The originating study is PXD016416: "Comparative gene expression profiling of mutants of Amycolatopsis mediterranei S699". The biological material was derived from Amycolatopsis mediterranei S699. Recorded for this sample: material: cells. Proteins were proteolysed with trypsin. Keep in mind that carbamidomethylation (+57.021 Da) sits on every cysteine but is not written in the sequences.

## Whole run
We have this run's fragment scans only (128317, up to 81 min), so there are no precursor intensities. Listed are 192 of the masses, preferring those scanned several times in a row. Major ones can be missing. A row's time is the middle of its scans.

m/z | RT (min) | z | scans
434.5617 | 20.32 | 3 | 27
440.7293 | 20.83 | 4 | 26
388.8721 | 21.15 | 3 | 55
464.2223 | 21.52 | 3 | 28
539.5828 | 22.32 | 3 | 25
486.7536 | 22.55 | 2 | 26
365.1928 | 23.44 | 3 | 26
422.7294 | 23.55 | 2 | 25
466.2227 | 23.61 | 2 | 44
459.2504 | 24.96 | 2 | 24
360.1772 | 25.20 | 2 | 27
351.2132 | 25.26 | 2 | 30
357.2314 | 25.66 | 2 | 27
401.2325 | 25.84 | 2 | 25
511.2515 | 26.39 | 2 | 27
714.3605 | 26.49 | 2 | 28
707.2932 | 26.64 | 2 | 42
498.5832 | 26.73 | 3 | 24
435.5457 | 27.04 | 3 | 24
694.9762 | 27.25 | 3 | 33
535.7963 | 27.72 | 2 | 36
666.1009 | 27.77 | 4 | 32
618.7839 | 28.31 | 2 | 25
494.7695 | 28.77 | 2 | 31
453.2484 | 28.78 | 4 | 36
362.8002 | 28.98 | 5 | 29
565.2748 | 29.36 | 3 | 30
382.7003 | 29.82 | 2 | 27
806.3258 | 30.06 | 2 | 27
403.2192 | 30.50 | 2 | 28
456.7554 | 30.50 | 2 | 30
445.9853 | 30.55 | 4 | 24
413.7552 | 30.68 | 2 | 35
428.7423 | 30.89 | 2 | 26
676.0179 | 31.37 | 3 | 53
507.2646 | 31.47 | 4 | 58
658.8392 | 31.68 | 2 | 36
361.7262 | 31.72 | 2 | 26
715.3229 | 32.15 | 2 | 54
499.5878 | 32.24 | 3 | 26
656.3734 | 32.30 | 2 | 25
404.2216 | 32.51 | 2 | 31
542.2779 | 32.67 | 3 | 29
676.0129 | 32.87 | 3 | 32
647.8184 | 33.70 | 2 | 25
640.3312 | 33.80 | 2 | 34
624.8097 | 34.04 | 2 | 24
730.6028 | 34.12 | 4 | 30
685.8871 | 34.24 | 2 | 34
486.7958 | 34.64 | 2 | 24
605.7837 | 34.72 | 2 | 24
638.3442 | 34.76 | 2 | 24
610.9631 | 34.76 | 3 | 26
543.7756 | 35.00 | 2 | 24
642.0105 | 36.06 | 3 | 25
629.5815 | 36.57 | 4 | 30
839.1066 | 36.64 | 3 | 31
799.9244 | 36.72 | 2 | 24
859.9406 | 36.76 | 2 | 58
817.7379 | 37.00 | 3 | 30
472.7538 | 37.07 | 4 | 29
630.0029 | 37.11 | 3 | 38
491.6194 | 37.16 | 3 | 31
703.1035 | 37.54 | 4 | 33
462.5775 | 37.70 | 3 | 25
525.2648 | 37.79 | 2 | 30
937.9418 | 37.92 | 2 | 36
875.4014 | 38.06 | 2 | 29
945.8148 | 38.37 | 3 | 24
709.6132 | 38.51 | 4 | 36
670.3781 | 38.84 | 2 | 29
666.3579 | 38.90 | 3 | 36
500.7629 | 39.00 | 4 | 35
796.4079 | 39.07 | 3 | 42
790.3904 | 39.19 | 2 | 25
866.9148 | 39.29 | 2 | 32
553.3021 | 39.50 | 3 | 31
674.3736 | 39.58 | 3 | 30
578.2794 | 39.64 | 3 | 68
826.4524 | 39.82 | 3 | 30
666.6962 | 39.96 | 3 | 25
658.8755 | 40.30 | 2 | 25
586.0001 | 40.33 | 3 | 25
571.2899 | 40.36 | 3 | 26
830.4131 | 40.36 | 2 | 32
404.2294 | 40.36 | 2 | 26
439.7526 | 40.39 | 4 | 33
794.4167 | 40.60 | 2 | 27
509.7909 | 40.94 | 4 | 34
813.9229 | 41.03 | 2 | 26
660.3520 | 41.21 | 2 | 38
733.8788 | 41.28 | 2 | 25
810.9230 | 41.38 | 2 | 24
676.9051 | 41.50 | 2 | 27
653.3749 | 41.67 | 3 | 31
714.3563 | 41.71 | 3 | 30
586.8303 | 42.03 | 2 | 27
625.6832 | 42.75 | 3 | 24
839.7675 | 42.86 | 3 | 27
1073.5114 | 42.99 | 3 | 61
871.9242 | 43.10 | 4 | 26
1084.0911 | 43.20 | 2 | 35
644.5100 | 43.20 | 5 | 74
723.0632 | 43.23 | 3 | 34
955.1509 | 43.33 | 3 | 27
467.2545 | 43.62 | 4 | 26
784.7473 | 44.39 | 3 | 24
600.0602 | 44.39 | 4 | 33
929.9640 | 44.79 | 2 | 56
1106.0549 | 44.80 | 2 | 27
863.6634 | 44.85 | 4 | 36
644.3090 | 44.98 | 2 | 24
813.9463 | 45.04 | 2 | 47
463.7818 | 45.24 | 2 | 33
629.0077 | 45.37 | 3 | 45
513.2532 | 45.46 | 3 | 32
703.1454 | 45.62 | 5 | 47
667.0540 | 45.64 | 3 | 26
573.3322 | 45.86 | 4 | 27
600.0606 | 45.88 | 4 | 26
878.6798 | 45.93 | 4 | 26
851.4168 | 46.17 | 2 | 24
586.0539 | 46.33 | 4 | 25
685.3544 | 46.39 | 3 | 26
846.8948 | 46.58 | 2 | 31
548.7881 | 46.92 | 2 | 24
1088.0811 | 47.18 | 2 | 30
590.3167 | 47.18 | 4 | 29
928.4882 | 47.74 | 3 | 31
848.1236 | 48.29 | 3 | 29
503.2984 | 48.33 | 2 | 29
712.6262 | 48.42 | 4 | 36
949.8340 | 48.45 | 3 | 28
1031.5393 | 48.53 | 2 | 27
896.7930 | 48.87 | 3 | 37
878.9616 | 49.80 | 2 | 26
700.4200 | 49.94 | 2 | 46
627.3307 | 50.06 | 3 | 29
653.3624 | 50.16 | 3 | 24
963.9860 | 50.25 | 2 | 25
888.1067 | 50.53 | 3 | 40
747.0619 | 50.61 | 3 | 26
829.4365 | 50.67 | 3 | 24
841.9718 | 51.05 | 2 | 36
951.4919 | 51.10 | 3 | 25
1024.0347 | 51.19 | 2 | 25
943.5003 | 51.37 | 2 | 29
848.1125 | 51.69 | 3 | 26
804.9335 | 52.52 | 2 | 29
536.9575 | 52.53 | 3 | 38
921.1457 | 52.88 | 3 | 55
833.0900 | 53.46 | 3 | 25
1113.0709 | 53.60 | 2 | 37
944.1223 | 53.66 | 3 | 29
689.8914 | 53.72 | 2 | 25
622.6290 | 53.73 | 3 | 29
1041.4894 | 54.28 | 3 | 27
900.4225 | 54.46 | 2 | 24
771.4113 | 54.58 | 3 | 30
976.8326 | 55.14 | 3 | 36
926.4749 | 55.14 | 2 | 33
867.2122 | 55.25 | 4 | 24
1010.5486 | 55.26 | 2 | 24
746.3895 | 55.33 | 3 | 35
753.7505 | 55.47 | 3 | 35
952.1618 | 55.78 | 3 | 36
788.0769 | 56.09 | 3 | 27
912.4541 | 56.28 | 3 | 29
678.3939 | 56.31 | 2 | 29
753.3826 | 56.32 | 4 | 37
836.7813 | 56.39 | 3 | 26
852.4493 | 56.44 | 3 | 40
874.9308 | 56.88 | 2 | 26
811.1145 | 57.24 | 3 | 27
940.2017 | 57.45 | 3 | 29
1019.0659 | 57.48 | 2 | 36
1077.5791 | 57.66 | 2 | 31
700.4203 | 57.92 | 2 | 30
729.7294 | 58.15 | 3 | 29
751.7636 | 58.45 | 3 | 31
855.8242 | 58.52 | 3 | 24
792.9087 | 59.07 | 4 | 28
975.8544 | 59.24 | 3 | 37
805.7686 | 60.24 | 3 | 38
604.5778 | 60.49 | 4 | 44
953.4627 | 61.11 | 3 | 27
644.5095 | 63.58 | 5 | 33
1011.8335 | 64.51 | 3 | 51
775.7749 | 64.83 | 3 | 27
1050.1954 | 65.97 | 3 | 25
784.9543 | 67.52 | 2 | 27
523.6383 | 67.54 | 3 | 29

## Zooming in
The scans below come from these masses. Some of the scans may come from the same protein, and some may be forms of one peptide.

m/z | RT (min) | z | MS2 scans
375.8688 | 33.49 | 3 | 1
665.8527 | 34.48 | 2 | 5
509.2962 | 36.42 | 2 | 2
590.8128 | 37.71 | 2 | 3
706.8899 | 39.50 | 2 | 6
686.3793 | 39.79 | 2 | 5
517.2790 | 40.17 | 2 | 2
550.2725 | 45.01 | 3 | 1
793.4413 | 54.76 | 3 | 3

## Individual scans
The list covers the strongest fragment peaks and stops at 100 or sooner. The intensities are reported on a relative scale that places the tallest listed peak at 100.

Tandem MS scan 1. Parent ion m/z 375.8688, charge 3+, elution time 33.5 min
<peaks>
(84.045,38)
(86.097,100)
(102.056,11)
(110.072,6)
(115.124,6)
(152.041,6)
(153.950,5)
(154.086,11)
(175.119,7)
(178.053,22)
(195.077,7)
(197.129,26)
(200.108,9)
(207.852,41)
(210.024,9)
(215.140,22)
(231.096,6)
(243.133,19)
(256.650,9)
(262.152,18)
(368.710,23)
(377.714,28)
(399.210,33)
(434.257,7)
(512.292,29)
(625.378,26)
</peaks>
Likeliest peptide: EEIELLHSR
Assignment confidence: 0.99
Peak annotations: 84.05 [immonium E-H2O]; 86.10 [immonium L/I]; 102.06 [a1]; 110.07 [immonium H]; 175.12 [y1]; 200.11 [y3²⁺]; 215.14 [EI-CO internal]; 231.10 [a2]; 243.13 [EI internal]; 256.65 [y4²⁺]; 262.15 [y2]; 368.71 [y6-H2O²⁺]; 377.71 [y6²⁺]; 399.21 [y3]; 434.26 [y7²⁺]; 512.29 [y4]; 625.38 [y5]

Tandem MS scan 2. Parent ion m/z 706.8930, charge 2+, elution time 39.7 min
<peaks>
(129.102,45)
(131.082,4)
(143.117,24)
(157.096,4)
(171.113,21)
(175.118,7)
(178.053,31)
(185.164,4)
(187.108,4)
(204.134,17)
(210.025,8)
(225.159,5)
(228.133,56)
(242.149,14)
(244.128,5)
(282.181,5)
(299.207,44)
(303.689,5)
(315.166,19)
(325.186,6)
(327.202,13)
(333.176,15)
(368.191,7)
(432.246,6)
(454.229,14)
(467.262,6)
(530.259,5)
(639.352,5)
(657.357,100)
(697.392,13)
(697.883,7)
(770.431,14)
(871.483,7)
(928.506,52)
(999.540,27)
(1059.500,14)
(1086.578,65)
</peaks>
Likeliest peptide: GLGVSAGTLPQVEGK
Assignment confidence: 0.99
Peak annotations: 129.10 [y1-H2O]; 143.12 [a2]; 157.10 [GV internal]; 171.11 [b2]; 187.11 [y2-NH3]; 204.13 [y2]; 228.13 [b3]; 244.13 [GVS internal]; 299.21 [a4]; 315.17 [y3-H2O]; 325.19 [PQV internal]; 327.20 [b4]; 333.18 [y3]; 432.25 [y4]; 454.23 [PQVE internal]; 467.26 [b6-H2O]; 639.35 [y6-H2O]; 657.36 [y6]; 697.88 [parent-H2O²⁺]; 770.43 [y7]; 871.48 [y8]; 928.51 [y9]; 999.54 [y10]; 1086.58 [y11]

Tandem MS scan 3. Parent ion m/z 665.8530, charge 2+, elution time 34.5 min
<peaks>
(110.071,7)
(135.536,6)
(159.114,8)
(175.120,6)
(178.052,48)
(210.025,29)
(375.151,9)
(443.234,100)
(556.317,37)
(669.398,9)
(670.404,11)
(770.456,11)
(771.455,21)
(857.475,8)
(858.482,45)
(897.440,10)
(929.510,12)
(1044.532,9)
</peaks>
Likeliest peptide: VSTDASTIIPGNR
Assignment confidence: 0.99
Peak annotations: 159.11 [a2]; 175.12 [y1]; 375.15 [STDA internal]; 443.23 [y4]; 556.32 [y5]; 669.40 [y6]; 770.46 [y7]; 857.48 [y8]

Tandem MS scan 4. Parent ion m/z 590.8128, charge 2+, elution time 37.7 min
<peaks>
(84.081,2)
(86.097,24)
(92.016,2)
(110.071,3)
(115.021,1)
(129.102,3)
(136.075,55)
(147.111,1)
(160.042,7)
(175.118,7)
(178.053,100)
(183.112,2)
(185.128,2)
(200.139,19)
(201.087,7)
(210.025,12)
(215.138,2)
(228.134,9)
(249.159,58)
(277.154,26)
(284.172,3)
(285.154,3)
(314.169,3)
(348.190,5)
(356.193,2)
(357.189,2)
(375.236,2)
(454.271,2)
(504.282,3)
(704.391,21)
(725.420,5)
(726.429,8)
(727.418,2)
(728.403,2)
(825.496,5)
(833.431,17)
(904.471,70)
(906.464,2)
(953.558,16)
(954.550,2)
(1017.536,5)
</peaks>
Likeliest peptide: YLAEISETVR
Assignment confidence: 0.99
Peak annotations: 86.10 [immonium L/I]; 136.08 [immonium Y]; 175.12 [y1]; 185.13 [LA internal]; 201.09 [AE internal]; 249.16 [a2]; 277.15 [b2]; 314.17 [LAE internal]; 348.19 [b3]; 375.24 [y3]; 504.28 [y4]; 704.39 [y6]; 833.43 [y7]; 904.47 [y8]

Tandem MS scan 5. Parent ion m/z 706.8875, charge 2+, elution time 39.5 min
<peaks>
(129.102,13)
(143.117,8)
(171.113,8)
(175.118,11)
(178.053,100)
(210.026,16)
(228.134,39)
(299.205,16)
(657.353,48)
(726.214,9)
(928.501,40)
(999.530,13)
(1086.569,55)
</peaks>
Same precursor as scan 2 and at about the same time. Recurring here: scan 2's b2, b3, y6, y9, y10 and y11.
Likeliest peptide: GLGVSAGTLPQVEGK
Assignment confidence: 0.90
Peak annotations: 129.10 [y1-H2O]; 143.12 [a2]; 171.11 [b2]; 228.13 [b3]; 657.35 [y6]; 928.50 [y9]; 999.53 [y10]; 1086.57 [y11]

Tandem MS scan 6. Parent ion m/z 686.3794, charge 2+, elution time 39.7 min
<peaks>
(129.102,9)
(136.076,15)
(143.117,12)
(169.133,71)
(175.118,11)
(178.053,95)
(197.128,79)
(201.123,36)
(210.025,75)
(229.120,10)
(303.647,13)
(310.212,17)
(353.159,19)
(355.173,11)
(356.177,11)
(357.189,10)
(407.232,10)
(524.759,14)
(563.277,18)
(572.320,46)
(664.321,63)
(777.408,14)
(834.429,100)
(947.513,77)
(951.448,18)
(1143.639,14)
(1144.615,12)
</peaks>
Likeliest peptide: EVPVLGITGTGGSGK
Assignment confidence: 0.90
Peak annotations: 129.10 [y1-H2O]; 169.13 [VP-CO internal]; 197.13 [VP internal]; 201.12 [a2]; 229.12 [b2]; 310.21 [PVL internal]; 407.23 [b4-H2O]; 563.28 [y7]; 572.32 [y13²⁺]; 664.32 [y8]; 777.41 [y9]; 834.43 [y10]; 947.51 [y11]; 1143.64 [y13]

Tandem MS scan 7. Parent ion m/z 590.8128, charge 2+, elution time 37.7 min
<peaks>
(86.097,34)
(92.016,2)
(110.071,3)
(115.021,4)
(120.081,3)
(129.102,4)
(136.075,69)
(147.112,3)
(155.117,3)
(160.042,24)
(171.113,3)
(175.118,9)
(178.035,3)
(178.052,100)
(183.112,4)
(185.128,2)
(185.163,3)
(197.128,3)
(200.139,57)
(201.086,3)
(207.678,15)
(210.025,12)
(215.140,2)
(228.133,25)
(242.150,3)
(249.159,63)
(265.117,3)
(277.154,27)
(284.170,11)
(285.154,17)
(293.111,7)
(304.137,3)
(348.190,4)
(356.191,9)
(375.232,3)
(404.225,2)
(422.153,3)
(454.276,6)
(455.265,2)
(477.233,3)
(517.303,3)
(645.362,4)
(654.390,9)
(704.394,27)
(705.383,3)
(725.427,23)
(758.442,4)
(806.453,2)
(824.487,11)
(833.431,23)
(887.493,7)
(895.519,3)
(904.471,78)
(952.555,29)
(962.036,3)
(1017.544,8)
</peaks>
The same precursor as scan 4 and at about the same time. Shared peaks include that scan's b2, b3, y1, y3, y6, y7 and y8.
Likeliest peptide: YLAEISETVR
Assignment confidence: 0.99
Peak annotations: 86.10 [immonium L/I]; 136.08 [immonium Y]; 175.12 [y1]; 185.13 [LA internal]; 201.09 [AE internal]; 249.16 [a2]; 277.15 [b2]; 348.19 [b3]; 375.23 [y3]; 477.23 [b4]; 704.39 [y6]; 833.43 [y7]; 904.47 [y8]; 1017.54 [y9]
Likely interfering peptide: NLGAVASLGLHK [z=2] - 147.11 [y1]; 228.13 [b2]; 284.17 [y2]; 285.15 [b3]; 356.19 [b4]; 454.28 [y4]; 654.39 [y6]; 725.43 [y7]; 952.56 [y10]

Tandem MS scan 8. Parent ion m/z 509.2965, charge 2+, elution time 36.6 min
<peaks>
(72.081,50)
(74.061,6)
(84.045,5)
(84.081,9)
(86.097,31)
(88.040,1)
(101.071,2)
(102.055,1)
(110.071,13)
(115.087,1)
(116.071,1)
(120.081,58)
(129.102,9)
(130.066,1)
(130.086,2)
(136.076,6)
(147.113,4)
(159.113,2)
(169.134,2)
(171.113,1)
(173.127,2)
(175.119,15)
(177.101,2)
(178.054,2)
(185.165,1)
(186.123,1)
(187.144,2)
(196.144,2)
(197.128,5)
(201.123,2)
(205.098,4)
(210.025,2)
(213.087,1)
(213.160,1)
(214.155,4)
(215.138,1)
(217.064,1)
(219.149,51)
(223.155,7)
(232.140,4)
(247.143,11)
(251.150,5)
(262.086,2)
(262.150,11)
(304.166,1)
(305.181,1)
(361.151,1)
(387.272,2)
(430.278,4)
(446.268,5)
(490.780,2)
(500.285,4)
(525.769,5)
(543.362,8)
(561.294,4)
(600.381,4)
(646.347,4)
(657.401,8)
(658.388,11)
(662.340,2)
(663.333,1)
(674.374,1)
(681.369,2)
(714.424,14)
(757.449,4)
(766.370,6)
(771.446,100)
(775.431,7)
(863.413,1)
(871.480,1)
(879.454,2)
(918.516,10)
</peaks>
Likeliest peptide: VFGGGGGVIVR
Assignment confidence: 0.99
Peak annotations: 72.08 [immonium V]; 86.10 [immonium L/I]; 120.08 [immonium F]; 175.12 [y1]; 177.10 [FG-CO internal]; 185.17 [VI-CO internal]; 205.10 [FG internal]; 213.16 [VI internal]; 219.15 [a2]; 247.14 [b2]; 304.17 [b3]; 387.27 [y3]; 500.29 [parent-H2O²⁺]; 543.36 [y5]; 600.38 [y6]; 657.40 [y7]; 714.42 [y8]; 771.45 [y9]; 918.52 [y10]

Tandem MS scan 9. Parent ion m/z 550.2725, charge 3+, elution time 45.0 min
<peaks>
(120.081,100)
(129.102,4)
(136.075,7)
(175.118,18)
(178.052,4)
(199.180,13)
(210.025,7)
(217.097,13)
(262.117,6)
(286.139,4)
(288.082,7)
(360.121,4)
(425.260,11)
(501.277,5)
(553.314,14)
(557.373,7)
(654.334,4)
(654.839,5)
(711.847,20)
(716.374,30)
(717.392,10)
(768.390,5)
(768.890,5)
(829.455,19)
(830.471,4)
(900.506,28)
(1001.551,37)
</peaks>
Likeliest peptide: FNDDGVTALYQHLR
Assignment confidence: 0.99
Peak annotations: 120.08 [immonium F]; 136.08 [immonium Y]; 175.12 [y1]; 262.12 [b2]; 288.08 [DDG internal]; 360.12 [b3-NH3]; 425.26 [y3]; 501.28 [y8²⁺]; 553.31 [y4]; 716.37 [y5]; 829.46 [y6]; 900.51 [y7]; 1001.55 [y8]

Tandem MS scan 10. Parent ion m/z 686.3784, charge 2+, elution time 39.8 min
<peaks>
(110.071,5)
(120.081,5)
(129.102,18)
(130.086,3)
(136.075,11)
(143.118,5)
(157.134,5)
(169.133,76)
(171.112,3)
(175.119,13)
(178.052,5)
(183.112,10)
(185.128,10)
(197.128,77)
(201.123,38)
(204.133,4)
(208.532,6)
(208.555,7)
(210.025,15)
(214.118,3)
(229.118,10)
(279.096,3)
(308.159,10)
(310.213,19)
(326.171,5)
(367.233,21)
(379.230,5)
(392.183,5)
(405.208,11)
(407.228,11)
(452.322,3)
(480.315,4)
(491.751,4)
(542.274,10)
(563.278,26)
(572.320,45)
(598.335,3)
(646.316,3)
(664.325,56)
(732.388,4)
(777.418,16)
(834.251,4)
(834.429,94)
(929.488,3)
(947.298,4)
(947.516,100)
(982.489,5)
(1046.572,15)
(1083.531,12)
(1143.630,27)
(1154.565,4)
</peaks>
The same precursor as scan 6 and at about the same time. The peaks in common include scan 6's b2, y7, y8, y9, y10, y11, y13 and y13²⁺.
Likeliest peptide: EVPVLGITGTGGSGK
Assignment confidence: 0.99
Peak annotations: 129.10 [y1-H2O]; 130.09 [y1-NH3]; 143.12 [LG-CO internal]; 169.13 [VP-CO internal]; 171.11 [LG internal]; 197.13 [VP internal]; 201.12 [a2]; 204.13 [y2]; 229.12 [b2]; 308.16 [b3-H2O]; 310.21 [PVL internal]; 326.17 [b3]; 367.23 [PVLG internal]; 405.21 [y5]; 407.23 [b4-H2O]; 480.32 [PVLGI internal]; 563.28 [y7]; 572.32 [y13²⁺]; 646.32 [y8-H2O]; 664.33 [y8]; 777.42 [y9]; 834.43 [y10]; 947.52 [y11]; 1046.57 [y12]; 1143.63 [y13]

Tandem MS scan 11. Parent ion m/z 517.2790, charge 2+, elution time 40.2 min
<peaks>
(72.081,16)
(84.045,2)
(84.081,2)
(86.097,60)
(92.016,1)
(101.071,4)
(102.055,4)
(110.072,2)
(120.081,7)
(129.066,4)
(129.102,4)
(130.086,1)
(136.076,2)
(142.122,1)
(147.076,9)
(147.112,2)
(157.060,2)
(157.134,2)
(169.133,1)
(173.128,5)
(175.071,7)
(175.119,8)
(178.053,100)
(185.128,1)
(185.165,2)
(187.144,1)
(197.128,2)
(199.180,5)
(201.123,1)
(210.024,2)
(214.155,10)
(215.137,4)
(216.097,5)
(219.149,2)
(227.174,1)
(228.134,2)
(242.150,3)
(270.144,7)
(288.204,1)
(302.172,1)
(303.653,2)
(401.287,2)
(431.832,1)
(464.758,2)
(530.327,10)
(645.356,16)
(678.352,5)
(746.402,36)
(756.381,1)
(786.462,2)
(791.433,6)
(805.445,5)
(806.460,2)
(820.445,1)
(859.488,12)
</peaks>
Likeliest peptide: SSLTDELIR
Assignment confidence: 0.99
Peak annotations: 84.05 [immonium E-H2O]; 86.10 [immonium L/I]; 102.06 [immonium E]; 147.08 [a2]; 157.06 [b2-H2O]; 173.13 [SL-CO internal]; 175.07 [b2]; 175.12 [y1]; 187.14 [LT-CO internal]; 197.13 [LT-H2O internal]; 199.18 [LI-CO internal]; 201.12 [SL internal]; 215.14 [LT internal]; 227.17 [LI internal]; 270.14 [b3-H2O]; 288.20 [y2]; 302.17 [SLT internal]; 401.29 [y3]; 464.76 [y8-H2O²⁺]; 530.33 [y4]; 645.36 [y5]; 746.40 [y6]; 859.49 [y7]

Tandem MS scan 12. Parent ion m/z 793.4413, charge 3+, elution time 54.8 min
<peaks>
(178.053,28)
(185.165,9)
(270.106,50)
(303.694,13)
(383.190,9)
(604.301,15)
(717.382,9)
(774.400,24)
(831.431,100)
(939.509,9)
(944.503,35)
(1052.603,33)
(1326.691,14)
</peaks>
Likeliest peptide: VITQLQAGQLPGDLLGGITEAAGR
Assignment confidence: 0.90
Peak annotations: 185.17 [a2]; 270.11 [PGD internal]; 383.19 [LPGD internal]; 604.30 [y6]; 717.38 [y7]; 774.40 [y8]; 831.43 [y9]; 939.51 [b9]; 944.50 [y10]; 1052.60 [b10]; 1326.69 [y14]

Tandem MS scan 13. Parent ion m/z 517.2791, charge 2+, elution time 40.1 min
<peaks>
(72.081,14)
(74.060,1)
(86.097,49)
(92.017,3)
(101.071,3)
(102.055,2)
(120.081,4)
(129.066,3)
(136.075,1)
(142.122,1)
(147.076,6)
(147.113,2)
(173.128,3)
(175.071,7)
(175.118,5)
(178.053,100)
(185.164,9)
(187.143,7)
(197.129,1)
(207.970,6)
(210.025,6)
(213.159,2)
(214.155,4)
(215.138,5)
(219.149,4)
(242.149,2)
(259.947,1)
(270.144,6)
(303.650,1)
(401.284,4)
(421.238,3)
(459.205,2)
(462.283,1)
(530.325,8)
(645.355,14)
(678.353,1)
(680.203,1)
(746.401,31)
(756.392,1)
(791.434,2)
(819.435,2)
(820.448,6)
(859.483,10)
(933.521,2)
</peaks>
The same precursor as scan 11 and at about the same time. Shared peaks include that scan's b2, y1, y3, y4, y5, y6 and y7.
Likeliest peptide: SSLTDELIR
Assignment confidence: 0.99
Peak annotations: 74.06 [immonium T]; 86.10 [immonium L/I]; 102.06 [immonium E]; 147.08 [a2]; 175.07 [b2]; 175.12 [y1]; 187.14 [LT-CO internal]; 197.13 [LT-H2O internal]; 215.14 [LT internal]; 270.14 [b3-H2O]; 401.28 [y3]; 421.24 [y7-H2O²⁺]; 459.21 [LTDE internal]; 530.33 [y4]; 645.36 [y5]; 746.40 [y6]; 859.48 [y7]

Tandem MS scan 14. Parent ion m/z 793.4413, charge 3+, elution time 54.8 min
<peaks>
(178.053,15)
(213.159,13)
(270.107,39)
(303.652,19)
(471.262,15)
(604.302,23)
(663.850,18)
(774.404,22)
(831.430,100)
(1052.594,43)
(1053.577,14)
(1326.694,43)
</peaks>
The same precursor as scan 12 and at about the same time. The peaks in common include that scan's b10, y6, y8, y9 and y14.
Likeliest peptide: VITQLQAGQLPGDLLGGITEAAGR
Assignment confidence: 0.60
Peak annotations: 213.16 [b2]; 270.11 [PGD internal]; 604.30 [y6]; 663.85 [y14²⁺]; 774.40 [y8]; 831.43 [y9]; 1052.59 [b10]; 1326.69 [y14]

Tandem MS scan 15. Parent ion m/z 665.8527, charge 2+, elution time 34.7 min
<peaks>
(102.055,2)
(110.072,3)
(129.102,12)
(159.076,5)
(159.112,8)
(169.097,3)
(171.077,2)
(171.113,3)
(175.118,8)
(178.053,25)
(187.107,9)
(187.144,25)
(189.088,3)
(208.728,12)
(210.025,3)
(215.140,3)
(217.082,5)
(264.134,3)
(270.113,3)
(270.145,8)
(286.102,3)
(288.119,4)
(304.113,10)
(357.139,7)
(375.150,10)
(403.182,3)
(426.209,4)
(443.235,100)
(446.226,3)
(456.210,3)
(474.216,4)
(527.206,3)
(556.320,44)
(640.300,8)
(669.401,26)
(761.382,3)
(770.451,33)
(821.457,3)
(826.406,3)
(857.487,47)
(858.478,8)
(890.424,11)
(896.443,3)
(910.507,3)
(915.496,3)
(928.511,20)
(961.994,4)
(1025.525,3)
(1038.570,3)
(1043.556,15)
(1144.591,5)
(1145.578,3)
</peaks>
The same precursor as scan 3 and at about the same time. Recurring here: scan 3's y1, y4, y5, y6, y7 and y8.
Likeliest peptide: VSTDASTIIPGNR
Assignment confidence: 0.99
Peak annotations: 159.08 [AS internal]; 159.11 [a2]; 169.10 [b2-H2O]; 171.08 [ST-H2O internal]; 175.12 [y1]; 187.11 [b2]; 187.14 [TI-CO internal]; 189.09 [ST internal]; 215.14 [TI internal]; 217.08 [TD internal]; 270.15 [b3-H2O]; 286.10 [STD-H2O internal]; 288.12 [TDA internal]; 304.11 [STD internal]; 375.15 [STDA internal]; 403.18 [b4]; 426.21 [y4-NH3]; 443.24 [y4]; 446.23 [a5]; 456.21 [b5-H2O]; 474.22 [b5]; 556.32 [y5]; 669.40 [y6]; 770.45 [y7]; 857.49 [y8]; 910.51 [y9-H2O]; 928.51 [y9]; 1025.53 [y10-H2O]; 1043.56 [y10]; 1144.59 [y11]

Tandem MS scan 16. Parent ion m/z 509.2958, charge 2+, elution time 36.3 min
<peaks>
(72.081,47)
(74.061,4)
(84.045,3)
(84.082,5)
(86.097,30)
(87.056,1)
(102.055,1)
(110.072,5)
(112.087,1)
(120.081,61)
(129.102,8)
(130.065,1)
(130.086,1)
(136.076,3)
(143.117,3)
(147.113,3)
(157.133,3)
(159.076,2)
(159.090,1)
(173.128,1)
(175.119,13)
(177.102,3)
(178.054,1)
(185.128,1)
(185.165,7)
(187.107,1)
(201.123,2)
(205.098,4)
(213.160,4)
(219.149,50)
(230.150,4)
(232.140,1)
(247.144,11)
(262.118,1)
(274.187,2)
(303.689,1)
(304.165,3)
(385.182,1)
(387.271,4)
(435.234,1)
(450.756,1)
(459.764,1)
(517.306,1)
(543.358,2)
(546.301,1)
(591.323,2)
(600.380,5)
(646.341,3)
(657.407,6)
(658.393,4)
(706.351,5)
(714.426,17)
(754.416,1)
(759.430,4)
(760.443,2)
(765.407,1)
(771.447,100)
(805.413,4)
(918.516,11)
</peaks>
The same precursor as scan 8 and at about the same time. The peaks in common include scan 8's y1, y3, y5, y6, y7, y8, y9 and y10.
Likeliest peptide: VFGGGGGVIVR
Assignment confidence: 0.99
Peak annotations: 72.08 [immonium V]; 86.10 [immonium L/I]; 112.09 [immonium R-NH3]; 120.08 [immonium F]; 175.12 [y1]; 177.10 [FG-CO internal]; 185.17 [VI-CO internal]; 205.10 [FG internal]; 213.16 [VI internal]; 219.15 [a2]; 247.14 [b2]; 262.12 [FGG internal]; 274.19 [y2]; 304.17 [b3]; 387.27 [y3]; 459.76 [y10²⁺]; 543.36 [y5]; 600.38 [y6]; 657.41 [y7]; 714.43 [y8]; 754.42 [y9-NH3]; 771.45 [y9]; 918.52 [y10]

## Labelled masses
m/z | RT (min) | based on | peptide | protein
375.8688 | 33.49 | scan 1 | EEIELLHSR | icmF
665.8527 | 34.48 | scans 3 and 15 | VSTDASTIIPGNR | icmF
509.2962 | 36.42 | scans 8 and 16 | VFGGGGGVIVR | icmF
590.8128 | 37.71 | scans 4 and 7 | YLAEISETVR | icmF
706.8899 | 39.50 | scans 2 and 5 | GLGVSAGTLPQVEGK | icmF
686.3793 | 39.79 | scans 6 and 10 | EVPVLGITGTGGSGK | icmF
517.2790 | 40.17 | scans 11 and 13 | SSLTDELIR | icmF
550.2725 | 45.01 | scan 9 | FNDDGVTALYQHLR | icmF
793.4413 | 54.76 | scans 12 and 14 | VITQLQAGQLPGDLLGGITEAAGR | icmF

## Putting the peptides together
- Scans 1, 2, 3, 4, 5, 6, 7, 8, 9, 10, 11, 12, 13, 15 and 16: 9 peptides of Fused isobutyryl-CoA mutase (icmF, A0A9R0NUS2). These scans cover residues 96-115, 167-190, 192-215, 383-396, 403-430 and 433-442 of its 1077 residues. Scan 14 may belong here too.